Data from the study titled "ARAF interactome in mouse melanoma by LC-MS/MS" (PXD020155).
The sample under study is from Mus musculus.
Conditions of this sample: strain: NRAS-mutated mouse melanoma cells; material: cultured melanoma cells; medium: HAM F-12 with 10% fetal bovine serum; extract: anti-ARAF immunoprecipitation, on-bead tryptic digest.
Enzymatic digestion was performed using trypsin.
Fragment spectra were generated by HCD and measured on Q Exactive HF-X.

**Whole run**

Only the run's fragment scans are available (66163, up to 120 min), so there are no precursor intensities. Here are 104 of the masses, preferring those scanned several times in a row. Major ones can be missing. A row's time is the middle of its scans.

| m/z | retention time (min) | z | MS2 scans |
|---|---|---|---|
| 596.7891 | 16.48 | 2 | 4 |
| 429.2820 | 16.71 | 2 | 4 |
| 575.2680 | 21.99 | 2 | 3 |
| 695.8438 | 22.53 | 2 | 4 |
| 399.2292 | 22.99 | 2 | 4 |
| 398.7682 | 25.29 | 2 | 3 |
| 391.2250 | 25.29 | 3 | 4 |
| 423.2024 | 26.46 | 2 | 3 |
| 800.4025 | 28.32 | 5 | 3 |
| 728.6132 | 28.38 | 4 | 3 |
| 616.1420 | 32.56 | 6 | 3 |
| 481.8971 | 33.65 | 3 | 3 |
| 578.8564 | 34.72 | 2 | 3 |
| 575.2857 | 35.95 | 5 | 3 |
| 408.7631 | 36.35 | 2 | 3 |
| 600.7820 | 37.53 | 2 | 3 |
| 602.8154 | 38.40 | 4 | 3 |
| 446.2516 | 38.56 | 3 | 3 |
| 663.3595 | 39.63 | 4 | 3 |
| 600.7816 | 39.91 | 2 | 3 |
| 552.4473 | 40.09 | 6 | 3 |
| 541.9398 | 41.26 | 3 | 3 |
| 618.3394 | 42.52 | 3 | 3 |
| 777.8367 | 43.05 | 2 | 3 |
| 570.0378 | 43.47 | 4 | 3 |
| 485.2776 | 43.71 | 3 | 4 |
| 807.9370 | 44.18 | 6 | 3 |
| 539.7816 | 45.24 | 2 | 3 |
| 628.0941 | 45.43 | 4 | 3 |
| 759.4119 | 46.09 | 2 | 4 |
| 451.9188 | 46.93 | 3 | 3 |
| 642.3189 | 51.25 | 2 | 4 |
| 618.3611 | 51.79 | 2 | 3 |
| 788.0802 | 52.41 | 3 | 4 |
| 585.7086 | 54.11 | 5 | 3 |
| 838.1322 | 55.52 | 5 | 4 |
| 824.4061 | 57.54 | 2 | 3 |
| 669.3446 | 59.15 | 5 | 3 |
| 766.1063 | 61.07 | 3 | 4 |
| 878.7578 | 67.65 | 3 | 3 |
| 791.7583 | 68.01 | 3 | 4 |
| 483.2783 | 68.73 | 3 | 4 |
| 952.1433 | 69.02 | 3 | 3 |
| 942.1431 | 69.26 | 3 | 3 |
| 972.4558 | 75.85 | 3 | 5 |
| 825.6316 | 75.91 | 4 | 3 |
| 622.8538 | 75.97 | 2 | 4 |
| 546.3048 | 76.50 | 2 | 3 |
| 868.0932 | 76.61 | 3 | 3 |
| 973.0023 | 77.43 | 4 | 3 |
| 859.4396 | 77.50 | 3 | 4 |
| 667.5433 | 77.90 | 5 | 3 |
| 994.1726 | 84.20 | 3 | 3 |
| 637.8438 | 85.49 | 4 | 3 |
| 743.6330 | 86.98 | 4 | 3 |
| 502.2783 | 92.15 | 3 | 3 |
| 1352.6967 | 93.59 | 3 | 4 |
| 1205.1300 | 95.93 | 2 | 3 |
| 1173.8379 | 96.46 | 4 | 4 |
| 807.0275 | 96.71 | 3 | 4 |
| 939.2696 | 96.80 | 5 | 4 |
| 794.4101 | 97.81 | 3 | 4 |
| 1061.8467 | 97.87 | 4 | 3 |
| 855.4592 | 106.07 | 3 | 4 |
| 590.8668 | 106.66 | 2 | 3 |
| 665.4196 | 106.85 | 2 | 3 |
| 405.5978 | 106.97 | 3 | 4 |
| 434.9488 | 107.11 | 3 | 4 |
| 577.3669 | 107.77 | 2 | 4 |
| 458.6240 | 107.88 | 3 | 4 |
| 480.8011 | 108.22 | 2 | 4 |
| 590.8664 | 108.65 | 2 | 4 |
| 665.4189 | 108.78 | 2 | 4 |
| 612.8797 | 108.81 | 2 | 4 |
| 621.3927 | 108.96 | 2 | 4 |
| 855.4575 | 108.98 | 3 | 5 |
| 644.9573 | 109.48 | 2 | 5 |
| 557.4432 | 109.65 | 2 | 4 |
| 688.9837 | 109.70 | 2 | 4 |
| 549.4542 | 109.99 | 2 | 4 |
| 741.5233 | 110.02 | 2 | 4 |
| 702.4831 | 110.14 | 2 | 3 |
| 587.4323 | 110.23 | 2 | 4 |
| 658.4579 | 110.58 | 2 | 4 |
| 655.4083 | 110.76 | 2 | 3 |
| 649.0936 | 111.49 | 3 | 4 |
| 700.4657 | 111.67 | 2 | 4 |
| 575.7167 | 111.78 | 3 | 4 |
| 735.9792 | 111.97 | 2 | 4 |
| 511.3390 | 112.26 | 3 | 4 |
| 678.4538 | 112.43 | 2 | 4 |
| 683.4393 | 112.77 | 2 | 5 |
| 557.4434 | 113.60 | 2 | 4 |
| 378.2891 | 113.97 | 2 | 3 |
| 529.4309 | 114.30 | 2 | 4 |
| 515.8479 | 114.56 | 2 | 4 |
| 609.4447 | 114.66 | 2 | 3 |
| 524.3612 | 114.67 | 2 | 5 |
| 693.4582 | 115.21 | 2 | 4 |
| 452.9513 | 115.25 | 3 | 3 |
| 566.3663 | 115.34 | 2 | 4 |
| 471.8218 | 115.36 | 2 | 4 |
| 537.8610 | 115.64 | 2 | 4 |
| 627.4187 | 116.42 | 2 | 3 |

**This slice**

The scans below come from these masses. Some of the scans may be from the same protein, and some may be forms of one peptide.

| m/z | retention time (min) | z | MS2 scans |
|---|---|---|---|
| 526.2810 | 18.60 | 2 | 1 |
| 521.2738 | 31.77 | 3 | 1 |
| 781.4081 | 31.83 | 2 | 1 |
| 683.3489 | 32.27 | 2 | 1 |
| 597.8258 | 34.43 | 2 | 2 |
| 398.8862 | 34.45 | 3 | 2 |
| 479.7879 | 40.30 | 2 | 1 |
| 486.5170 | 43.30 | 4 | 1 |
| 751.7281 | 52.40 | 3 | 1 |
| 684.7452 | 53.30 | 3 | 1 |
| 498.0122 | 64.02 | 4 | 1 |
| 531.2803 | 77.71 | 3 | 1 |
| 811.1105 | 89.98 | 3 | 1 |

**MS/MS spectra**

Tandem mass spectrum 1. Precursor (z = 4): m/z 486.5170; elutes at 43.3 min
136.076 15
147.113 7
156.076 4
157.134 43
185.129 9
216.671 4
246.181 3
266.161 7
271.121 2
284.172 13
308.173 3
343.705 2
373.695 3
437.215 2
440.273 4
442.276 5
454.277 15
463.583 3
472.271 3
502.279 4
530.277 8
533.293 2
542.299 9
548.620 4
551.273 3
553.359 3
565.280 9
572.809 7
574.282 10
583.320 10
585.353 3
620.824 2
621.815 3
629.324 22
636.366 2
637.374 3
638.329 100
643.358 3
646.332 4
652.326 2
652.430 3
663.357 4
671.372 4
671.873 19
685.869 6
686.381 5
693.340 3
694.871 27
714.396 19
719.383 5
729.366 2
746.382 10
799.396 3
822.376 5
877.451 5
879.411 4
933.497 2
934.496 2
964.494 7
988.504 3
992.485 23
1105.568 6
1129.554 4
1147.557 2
Matched peaks:
| m/z | ion |
|---|---|
| 147.113 | y1 |
| 440.273 | y3 |
| 533.293 | y10-H2O 2+ |
| 542.299 | y10 2+ |
| 553.359 | y4 |
| 646.332 | b5 |
| 652.430 | y5 |
| 729.366 | b6-H2O |
Likeliest peptide: FRLDNTLGGTSEVIHRK
Estimated confidence: probable
Close rivals: none
Source protein: Paired amphipathic helix protein Sin3a (Sin3a, Q60520)

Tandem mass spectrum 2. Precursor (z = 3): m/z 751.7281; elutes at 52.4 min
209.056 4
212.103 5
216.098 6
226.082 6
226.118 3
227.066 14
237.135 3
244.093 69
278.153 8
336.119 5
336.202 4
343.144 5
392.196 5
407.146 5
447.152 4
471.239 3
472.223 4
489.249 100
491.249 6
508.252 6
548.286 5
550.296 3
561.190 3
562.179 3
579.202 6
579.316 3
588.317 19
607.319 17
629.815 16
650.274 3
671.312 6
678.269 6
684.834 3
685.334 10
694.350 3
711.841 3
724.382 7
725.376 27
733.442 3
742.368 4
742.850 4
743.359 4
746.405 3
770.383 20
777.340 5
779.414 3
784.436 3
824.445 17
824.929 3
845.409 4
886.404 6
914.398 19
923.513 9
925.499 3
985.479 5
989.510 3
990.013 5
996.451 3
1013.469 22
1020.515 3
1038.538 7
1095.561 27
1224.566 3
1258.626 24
Matched peaks:
| m/z | ion |
|---|---|
| 742.368 | y12 2+ |
| 824.929 | b14 2+ |
| 989.510 | b17 2+ |
| 990.013 | b17 2+ iso1 |
Likeliest peptide: RQPPPPPRSPFYLDSLEEK
Estimated confidence: possible
Close rivals: none
Source protein: Snf2-related CREBBP activator protein (Srcap, A0A087WQ44), if the peptide is right

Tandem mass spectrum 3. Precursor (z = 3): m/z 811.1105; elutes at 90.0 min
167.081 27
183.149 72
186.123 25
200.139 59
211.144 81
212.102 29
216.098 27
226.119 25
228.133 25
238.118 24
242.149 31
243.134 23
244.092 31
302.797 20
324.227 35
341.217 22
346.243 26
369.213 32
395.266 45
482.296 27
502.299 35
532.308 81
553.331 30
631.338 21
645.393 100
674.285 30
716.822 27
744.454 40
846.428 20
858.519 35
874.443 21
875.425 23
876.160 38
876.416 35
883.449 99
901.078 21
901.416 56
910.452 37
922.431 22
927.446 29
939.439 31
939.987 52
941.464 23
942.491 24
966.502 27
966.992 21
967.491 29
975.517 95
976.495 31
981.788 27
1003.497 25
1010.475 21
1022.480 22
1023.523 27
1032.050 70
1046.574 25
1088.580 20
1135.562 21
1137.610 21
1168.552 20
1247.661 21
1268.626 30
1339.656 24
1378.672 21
Matched peaks:
| m/z | ion |
|---|---|
| 228.133 | a3 |
| 238.118 | b3-H2O |
| 242.149 | y2-H2O |
| 243.134 | y2-NH3 |
| 244.092 | internal-EGG |
| 324.227 | internal-PLL |
| 341.217 | a4 |
| 369.213 | b4 |
| 395.266 | internal-PLLA |
| 482.296 | b5 |
| 502.299 | y5 |
| 553.331 | b6 |
| 631.338 | y6 |
| 846.428 | y15-NH3 2+ |
| 874.443 | y16-H2O 2+ |
| 883.449 | y16 2+ |
| 939.987 | y17 2+ |
| 966.502 | y18-H2O 2+ |
| 966.992 | y18-NH3 2+ |
| 967.491 | y18-NH3 2+ iso1 |
| 975.517 | y18 2+ |
| 1023.523 | y19-NH3 2+ |
| 1032.050 | y19 2+ |
| 1088.580 | y20 2+ |
| 1268.626 | y11 |
| 1339.656 | y12 |
Likeliest peptide: ASPLLAIGQQLAHQMQLEGGKQL
Estimated confidence: probable
Close rivals: none
Source protein: Ribosome biogenesis protein SLX9 homolog (Slx9, P58468)

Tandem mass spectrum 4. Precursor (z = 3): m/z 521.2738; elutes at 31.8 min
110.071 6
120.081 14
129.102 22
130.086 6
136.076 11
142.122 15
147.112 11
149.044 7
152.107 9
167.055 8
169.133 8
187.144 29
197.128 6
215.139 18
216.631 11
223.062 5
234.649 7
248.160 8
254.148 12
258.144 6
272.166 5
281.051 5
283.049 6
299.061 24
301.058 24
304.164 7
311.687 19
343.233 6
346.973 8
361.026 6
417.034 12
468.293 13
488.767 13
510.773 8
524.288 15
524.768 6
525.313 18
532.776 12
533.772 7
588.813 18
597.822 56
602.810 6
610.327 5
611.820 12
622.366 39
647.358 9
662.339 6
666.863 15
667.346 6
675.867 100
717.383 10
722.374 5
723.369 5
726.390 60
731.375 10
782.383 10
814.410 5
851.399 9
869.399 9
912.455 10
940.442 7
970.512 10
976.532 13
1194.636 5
Matched peaks:
| m/z | ion |
|---|---|
| 234.649 | y4 2+ |
| 248.160 | b5 2+ |
| 272.166 | y2 |
| 311.687 | y6 2+ |
| 468.293 | y4 |
| 525.313 | y5 |
| 610.327 | b6 |
| 622.366 | y6 |
| 667.346 | b7 |
| 782.383 | b8 |
| 851.399 | b9-H2O |
| 869.399 | b9 |
| 912.455 | a10 |
| 940.442 | b10 |
Likeliest peptide: AAVRPDGDSAPGPVPR
Estimated confidence: confident
Close rivals: none
Source protein: Ribosome biogenesis protein SLX9 homolog (Slx9, P58468)

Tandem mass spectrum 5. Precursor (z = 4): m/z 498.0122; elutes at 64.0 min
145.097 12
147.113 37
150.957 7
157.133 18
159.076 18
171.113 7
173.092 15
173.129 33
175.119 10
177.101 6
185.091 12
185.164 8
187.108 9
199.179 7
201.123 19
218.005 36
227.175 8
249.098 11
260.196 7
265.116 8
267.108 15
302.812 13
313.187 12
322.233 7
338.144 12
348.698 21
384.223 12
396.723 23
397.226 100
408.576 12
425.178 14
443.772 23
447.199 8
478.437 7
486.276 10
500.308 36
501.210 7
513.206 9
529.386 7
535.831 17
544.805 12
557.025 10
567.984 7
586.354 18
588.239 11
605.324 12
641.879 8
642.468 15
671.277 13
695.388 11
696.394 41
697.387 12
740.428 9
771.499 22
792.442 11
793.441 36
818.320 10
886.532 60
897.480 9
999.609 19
Matched peaks:
| m/z | ion |
|---|---|
| 147.113 | y1 |
| 159.076 | b2 |
| 260.196 | y2 |
| 338.144 | internal-AEH |
| 425.178 | b4 |
| 443.772 | y7 2+ |
| 500.308 | y8 2+ |
| 501.210 | internal-AEHY |
| 529.386 | y4 |
| 535.831 | y9 2+ |
| 567.984 | y14 3+ |
| 586.354 | y10 2+ |
| 588.239 | b5 |
| 641.879 | y11-H2O 2+ |
| 642.468 | y5 |
| 671.277 | b6-H2O |
| 771.499 | y6 |
| 818.320 | b7 |
| 886.532 | y7 |
| 999.609 | y8 |
Likeliest peptide: SAEHYTETALDEIRLLK
Estimated confidence: confident
Close rivals: none
Source protein: SRSF protein kinase 1 (Srpk1, O70551)

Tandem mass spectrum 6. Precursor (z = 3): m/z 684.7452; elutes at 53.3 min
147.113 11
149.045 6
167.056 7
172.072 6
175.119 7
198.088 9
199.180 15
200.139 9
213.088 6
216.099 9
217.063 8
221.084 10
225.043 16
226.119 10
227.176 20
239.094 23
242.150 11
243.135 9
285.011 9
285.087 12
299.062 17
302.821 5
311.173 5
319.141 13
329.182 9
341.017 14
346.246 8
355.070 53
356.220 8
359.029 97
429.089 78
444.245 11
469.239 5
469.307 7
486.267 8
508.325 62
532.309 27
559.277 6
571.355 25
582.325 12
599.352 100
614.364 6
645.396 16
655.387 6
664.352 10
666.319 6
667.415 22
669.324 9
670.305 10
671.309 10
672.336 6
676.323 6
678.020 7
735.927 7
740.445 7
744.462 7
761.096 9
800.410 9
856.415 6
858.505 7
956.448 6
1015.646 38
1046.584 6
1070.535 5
Matched peaks:
| m/z | ion |
|---|---|
| 147.113 | y1 |
| 199.180 | a2 |
| 227.176 | b2 |
| 469.307 | b4 |
| 508.325 | y9 2+ |
| 614.364 | y11 2+ |
| 735.927 | y14 2+ |
| 1015.646 | y9 |
Likeliest peptide: ILLEIATAPDPPPRPKPVK
Estimated confidence: probable
Close rivals: none
Source protein: Snf2-related CREBBP activator protein (Srcap, A0A087WQ44)

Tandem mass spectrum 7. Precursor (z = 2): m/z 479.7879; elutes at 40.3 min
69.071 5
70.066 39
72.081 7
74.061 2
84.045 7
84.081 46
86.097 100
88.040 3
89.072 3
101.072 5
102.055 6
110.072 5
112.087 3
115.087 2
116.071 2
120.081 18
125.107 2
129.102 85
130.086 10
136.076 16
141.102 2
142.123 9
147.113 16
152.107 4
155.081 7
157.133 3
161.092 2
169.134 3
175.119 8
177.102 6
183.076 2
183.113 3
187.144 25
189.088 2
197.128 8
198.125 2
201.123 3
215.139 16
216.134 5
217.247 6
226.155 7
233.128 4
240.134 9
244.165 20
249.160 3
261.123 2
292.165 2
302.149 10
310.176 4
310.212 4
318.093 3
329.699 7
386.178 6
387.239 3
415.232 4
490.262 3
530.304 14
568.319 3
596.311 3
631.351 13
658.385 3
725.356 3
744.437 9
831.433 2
Matched peaks:
| m/z | ion |
|---|---|
| 72.081 | immonium V |
| 74.061 | immonium T |
| 84.045 | immonium Q-NH3 |
| 86.097 | immonium L/I |
| 101.072 | immonium Q |
| 112.087 | immonium R-NH3 |
| 175.119 | y1 |
| 187.144 | a2 |
| 197.128 | b2-H2O |
| 215.139 | b2 |
| 310.212 | b3-H2O |
| 530.304 | y5 |
| 631.351 | y6 |
| 744.437 | y7 |
Likeliest peptide: LTLTGAQVR
Estimated confidence: confident
Close rivals: none
Source protein: Snf2-related CREBBP activator protein (Srcap, A0A087WQ44)

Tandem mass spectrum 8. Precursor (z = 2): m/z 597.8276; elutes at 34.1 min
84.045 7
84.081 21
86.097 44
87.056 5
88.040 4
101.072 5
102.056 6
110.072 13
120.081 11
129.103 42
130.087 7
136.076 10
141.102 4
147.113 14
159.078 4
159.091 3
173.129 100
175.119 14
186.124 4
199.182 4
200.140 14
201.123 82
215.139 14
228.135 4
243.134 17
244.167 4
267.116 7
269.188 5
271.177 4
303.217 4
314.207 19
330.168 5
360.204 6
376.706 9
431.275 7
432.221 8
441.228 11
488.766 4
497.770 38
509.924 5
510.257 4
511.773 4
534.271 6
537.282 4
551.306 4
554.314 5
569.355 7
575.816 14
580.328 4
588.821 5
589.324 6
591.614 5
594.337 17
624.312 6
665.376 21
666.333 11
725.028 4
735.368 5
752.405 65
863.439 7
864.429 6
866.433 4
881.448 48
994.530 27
Matched peaks:
| m/z | ion |
|---|---|
| 84.045 | immonium E-H2O |
| 84.081 | immonium K-NH3 |
| 86.097 | immonium L/I |
| 101.072 | immonium Q |
| 102.056 | immonium E |
| 129.103 | y1-H2O |
| 130.087 | y1-NH3 |
| 136.076 | immonium Y |
| 147.113 | y1 |
| 159.078 | internal-SA |
| 173.129 | a2 |
| 201.123 | b2 |
| 215.139 | internal-LE-CO |
| 243.134 | internal-LE |
| 303.217 | y2 |
| 314.207 | b3 |
| 330.168 | internal-LES |
| 376.706 | y6 2+ |
| 431.275 | y3 |
| 432.221 | y7-H2O 2+ |
| 441.228 | y7 2+ |
| 488.766 | y8-H2O 2+ |
| 497.770 | y8 2+ |
| 554.314 | y9 2+ |
| 588.821 | precursor-H2O 2+ |
| 589.324 | precursor-H2O 2+ iso1 |
| 594.337 | y4 |
| 665.376 | y5 |
| 752.405 | y6 |
| 863.439 | y7-H2O |
| 864.429 | y7-NH3 |
| 881.448 | y7 |
| 994.530 | y8 |
Likeliest peptide: SLLESAYQRK
Estimated confidence: confident
Close rivals: none
Source protein: Paired amphipathic helix protein Sin3a (Sin3a, Q60520)

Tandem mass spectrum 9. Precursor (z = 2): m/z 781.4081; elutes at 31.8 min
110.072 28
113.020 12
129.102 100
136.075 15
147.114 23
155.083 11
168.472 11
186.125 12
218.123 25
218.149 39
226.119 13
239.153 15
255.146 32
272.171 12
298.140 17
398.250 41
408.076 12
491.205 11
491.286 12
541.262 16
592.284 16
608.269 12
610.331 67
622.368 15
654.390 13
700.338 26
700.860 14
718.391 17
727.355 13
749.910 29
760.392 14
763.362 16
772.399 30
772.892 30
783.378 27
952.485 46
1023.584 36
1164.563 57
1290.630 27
The same neutral mass as scan 4, at another charge and at about the same time. Recurring here: that scan's b6, y2 and y6.
Matched peaks:
| m/z | ion |
|---|---|
| 226.119 | internal-APG |
| 255.146 | y2-NH3 |
| 272.171 | y2 |
| 398.250 | b4 |
| 610.331 | b6 |
| 622.368 | y6 |
| 772.399 | precursor-H2O 2+ |
| 772.892 | precursor-NH3 2+ |
| 952.485 | y10 |
| 1164.563 | y12 |
Likeliest peptide: AAVRPDGDSAPGPVPR
Estimated confidence: probable
Close rivals: none
Source protein: Ribosome biogenesis protein SLX9 homolog (Slx9, P58468)

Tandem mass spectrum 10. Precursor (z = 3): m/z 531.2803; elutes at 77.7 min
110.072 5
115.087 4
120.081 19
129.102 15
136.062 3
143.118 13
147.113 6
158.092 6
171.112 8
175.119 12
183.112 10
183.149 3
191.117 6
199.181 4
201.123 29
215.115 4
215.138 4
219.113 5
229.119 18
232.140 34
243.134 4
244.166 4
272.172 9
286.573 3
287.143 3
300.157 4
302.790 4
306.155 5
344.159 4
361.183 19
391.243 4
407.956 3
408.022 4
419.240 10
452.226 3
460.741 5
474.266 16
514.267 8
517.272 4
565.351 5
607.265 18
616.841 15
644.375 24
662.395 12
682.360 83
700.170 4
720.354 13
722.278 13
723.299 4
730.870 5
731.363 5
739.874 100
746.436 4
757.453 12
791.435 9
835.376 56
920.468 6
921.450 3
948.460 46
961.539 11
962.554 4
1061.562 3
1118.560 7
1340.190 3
Matched peaks:
| m/z | ion |
|---|---|
| 120.081 | immonium F |
| 143.118 | internal-IG-CO |
| 158.092 | y1-NH3 |
| 171.112 | internal-IG |
| 175.119 | y1 |
| 201.123 | a2 |
| 215.115 | y2-NH3 |
| 215.138 | internal-LE-CO |
| 229.119 | b2 |
| 232.140 | y2 |
| 243.134 | internal-LE |
| 287.143 | b5 2+ |
| 300.157 | internal-GLE |
| 344.159 | y3-NH3 |
| 361.183 | y3 |
| 474.266 | y4 |
| 514.267 | y5-NH3 |
| 616.841 | y11 2+ |
| 644.375 | y6 |
| 682.360 | y12 2+ |
| 720.354 | b6 |
| 730.870 | y13-H2O 2+ |
| 731.363 | y13-NH3 2+ |
| 739.874 | y13 2+ |
| 757.453 | y7 |
| 835.376 | b7 |
| 920.468 | a8 |
| 948.460 | b8 |
| 1118.560 | b10 |
Likeliest peptide: IDMGRFDLIGLEGR
Estimated confidence: confident
Close rivals: none
Source protein: Snf2-related CREBBP activator protein (Srcap, A0A087WQ44)

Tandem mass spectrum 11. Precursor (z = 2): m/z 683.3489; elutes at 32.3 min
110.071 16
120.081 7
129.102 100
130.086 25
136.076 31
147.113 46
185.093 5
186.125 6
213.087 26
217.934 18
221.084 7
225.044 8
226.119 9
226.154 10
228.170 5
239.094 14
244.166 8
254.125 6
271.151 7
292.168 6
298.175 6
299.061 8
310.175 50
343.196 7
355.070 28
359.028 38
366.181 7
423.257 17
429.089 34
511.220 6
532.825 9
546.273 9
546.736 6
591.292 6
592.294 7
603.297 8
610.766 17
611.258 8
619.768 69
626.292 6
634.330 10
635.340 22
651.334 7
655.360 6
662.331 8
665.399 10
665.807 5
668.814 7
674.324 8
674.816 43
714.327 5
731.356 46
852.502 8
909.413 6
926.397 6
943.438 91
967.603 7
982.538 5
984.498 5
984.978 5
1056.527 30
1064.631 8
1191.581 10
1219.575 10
Matched peaks:
| m/z | ion |
|---|---|
| 120.081 | immonium F |
| 129.102 | y1-H2O |
| 130.086 | y1-NH3 |
| 136.076 | immonium Y |
| 147.113 | y1 |
| 254.125 | b2-NH3 |
| 271.151 | b2 |
| 310.175 | y2 |
| 366.181 | b6 2+ |
| 423.257 | y3 |
| 546.273 | b4 |
| 603.297 | b5 |
| 635.340 | y5 |
| 714.327 | b6-NH3 |
| 731.356 | b6 |
| 926.397 | b8-NH3 |
| 943.438 | b8 |
| 1056.527 | b9 |
| 1191.581 | a10 |
| 1219.575 | b10 |
Likeliest peptide: NRFQGQPDIYK
Estimated confidence: confident
Close rivals: none
Source protein: Paired amphipathic helix protein Sin3a (Sin3a, Q60520)

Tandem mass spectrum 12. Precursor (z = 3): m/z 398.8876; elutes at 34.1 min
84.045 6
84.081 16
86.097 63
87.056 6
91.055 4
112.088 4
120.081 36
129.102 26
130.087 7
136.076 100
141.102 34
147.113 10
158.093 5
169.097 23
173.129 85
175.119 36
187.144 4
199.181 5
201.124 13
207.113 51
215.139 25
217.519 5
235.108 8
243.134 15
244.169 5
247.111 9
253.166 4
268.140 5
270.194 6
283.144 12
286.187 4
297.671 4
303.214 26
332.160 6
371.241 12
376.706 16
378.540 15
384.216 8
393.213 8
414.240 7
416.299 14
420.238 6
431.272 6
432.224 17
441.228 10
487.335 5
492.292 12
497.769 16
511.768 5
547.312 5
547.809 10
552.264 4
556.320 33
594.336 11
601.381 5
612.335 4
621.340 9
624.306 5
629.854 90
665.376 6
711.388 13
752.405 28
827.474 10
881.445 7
Same neutral mass as scan 8, in a different charge state and at about the same time. Shared peaks include that scan's y3, y4, y5, y6, y6 2+, y7, y7 2+ and y8 2+.
Matched peaks:
| m/z | ion |
|---|---|
| 84.045 | immonium E-H2O |
| 84.081 | immonium K-NH3 |
| 86.097 | immonium L/I |
| 112.088 | immonium R-NH3 |
| 129.102 | y1-H2O |
| 130.087 | y1-NH3 |
| 136.076 | immonium Y |
| 147.113 | y1 |
| 173.129 | a2 |
| 201.124 | b2 |
| 207.113 | internal-AY-CO |
| 215.139 | internal-LE-CO |
| 235.108 | internal-AY |
| 243.134 | internal-LE |
| 286.187 | y2-NH3 |
| 297.671 | y4 2+ |
| 303.214 | y2 |
| 376.706 | y6 2+ |
| 393.213 | precursor-NH3 3+ |
| 431.272 | y3 |
| 432.224 | y7-H2O 2+ |
| 441.228 | y7 2+ |
| 497.769 | y8 2+ |
| 594.336 | y4 |
| 665.376 | y5 |
| 752.405 | y6 |
| 881.445 | y7 |
Likeliest peptide: SLLESAYQRK
Estimated confidence: confident
Close rivals: none
Source protein: Paired amphipathic helix protein Sin3a (Sin3a, Q60520)
Likely also present: PAYFQRPENALKR (4+), giving b2 169.097, y1 175.119, b3 332.160, y3 416.299, y4 487.335, y5 601.381, y7 827.474

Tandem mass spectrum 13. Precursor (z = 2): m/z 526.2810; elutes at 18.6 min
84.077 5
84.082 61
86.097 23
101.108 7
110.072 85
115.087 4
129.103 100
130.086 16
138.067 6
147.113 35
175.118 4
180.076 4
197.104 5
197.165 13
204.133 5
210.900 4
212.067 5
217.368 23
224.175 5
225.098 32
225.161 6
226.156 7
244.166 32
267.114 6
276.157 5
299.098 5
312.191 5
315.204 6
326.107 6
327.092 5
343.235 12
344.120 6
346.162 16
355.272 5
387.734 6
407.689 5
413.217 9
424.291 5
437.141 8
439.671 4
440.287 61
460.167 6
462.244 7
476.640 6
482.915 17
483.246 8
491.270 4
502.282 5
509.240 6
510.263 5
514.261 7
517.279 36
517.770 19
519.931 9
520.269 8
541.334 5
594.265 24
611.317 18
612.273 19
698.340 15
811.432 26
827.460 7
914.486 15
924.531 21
Matched peaks:
| m/z | ion |
|---|---|
| 84.082 | immonium K-NH3 |
| 101.108 | immonium K |
| 110.072 | immonium H |
| 129.103 | y1-H2O |
| 130.086 | y1-NH3 |
| 147.113 | y1 |
| 197.104 | a2 |
| 225.098 | b2 |
| 343.235 | y3 |
| 346.162 | b8-H2O 2+ |
| 440.287 | y4 |
| 517.279 | precursor-H2O 2+ |
| 517.770 | precursor-NH3 2+ |
| 541.334 | y5 |
| 594.265 | b7-H2O |
| 612.273 | b7 |
| 827.460 | y9 |
| 914.486 | y10 |
Likeliest peptide: HSGTGATPPVK
Estimated confidence: confident
Close rivals: none
Source protein: Paired amphipathic helix protein Sin3a (Sin3a, Q60520)
Likely also present: KLLSPTHEK (2+), giving y2 276.157, b3 355.272, y3 413.217, y4 514.261, y5 611.317, y7 811.432

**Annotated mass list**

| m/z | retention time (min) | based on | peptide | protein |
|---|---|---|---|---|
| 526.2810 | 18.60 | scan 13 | HSGTGATPPVK | Sin3a |
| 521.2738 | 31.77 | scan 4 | AAVRPDGDSAPGPVPR | Slx9 |
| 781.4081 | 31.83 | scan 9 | AAVRPDGDSAPGPVPR | Slx9 |
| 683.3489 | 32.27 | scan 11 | NRFQGQPDIYK | Sin3a |
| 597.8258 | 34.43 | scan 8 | SLLESAYQRK | Sin3a |
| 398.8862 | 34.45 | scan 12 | SLLESAYQRK | Sin3a |
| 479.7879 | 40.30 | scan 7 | LTLTGAQVR | Srcap |
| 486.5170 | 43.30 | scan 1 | FRLDNTLGGTSEVIHRK | Sin3a |
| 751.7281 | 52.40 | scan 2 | RQPPPPPRSPFYLDSLEEK (uncertain) | Srcap, if the peptide is right |
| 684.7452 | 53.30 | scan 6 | ILLEIATAPDPPPRPKPVK | Srcap |
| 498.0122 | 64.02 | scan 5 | SAEHYTETALDEIRLLK | Srpk1 |
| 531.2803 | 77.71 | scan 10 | IDMGRFDLIGLEGR | Srcap |
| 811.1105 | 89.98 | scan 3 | ASPLLAIGQQLAHQMQLEGGKQL | Slx9 |

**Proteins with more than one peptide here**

- Scans 1, 8, 11, 12 and 13: 4 peptides of Paired amphipathic helix protein Sin3a (Sin3a, Q60520). These scans cover residues 316-326, 430-440, 652-668 and 1045-1054 of its 1274 residues.
- Scans 3, 4 and 9: 2 peptides of Ribosome biogenesis protein SLX9 homolog (Slx9, P58468). These scans cover residues 14-29 and 197-219 of its 219 residues.
- Scans 6, 7 and 10: 3 peptides of Snf2-related CREBBP activator protein (Srcap, A0A087WQ44). These scans cover residues 953-966, 985-1003 and 1228-1236 of its 3271 residues. Scan 2 may belong here too.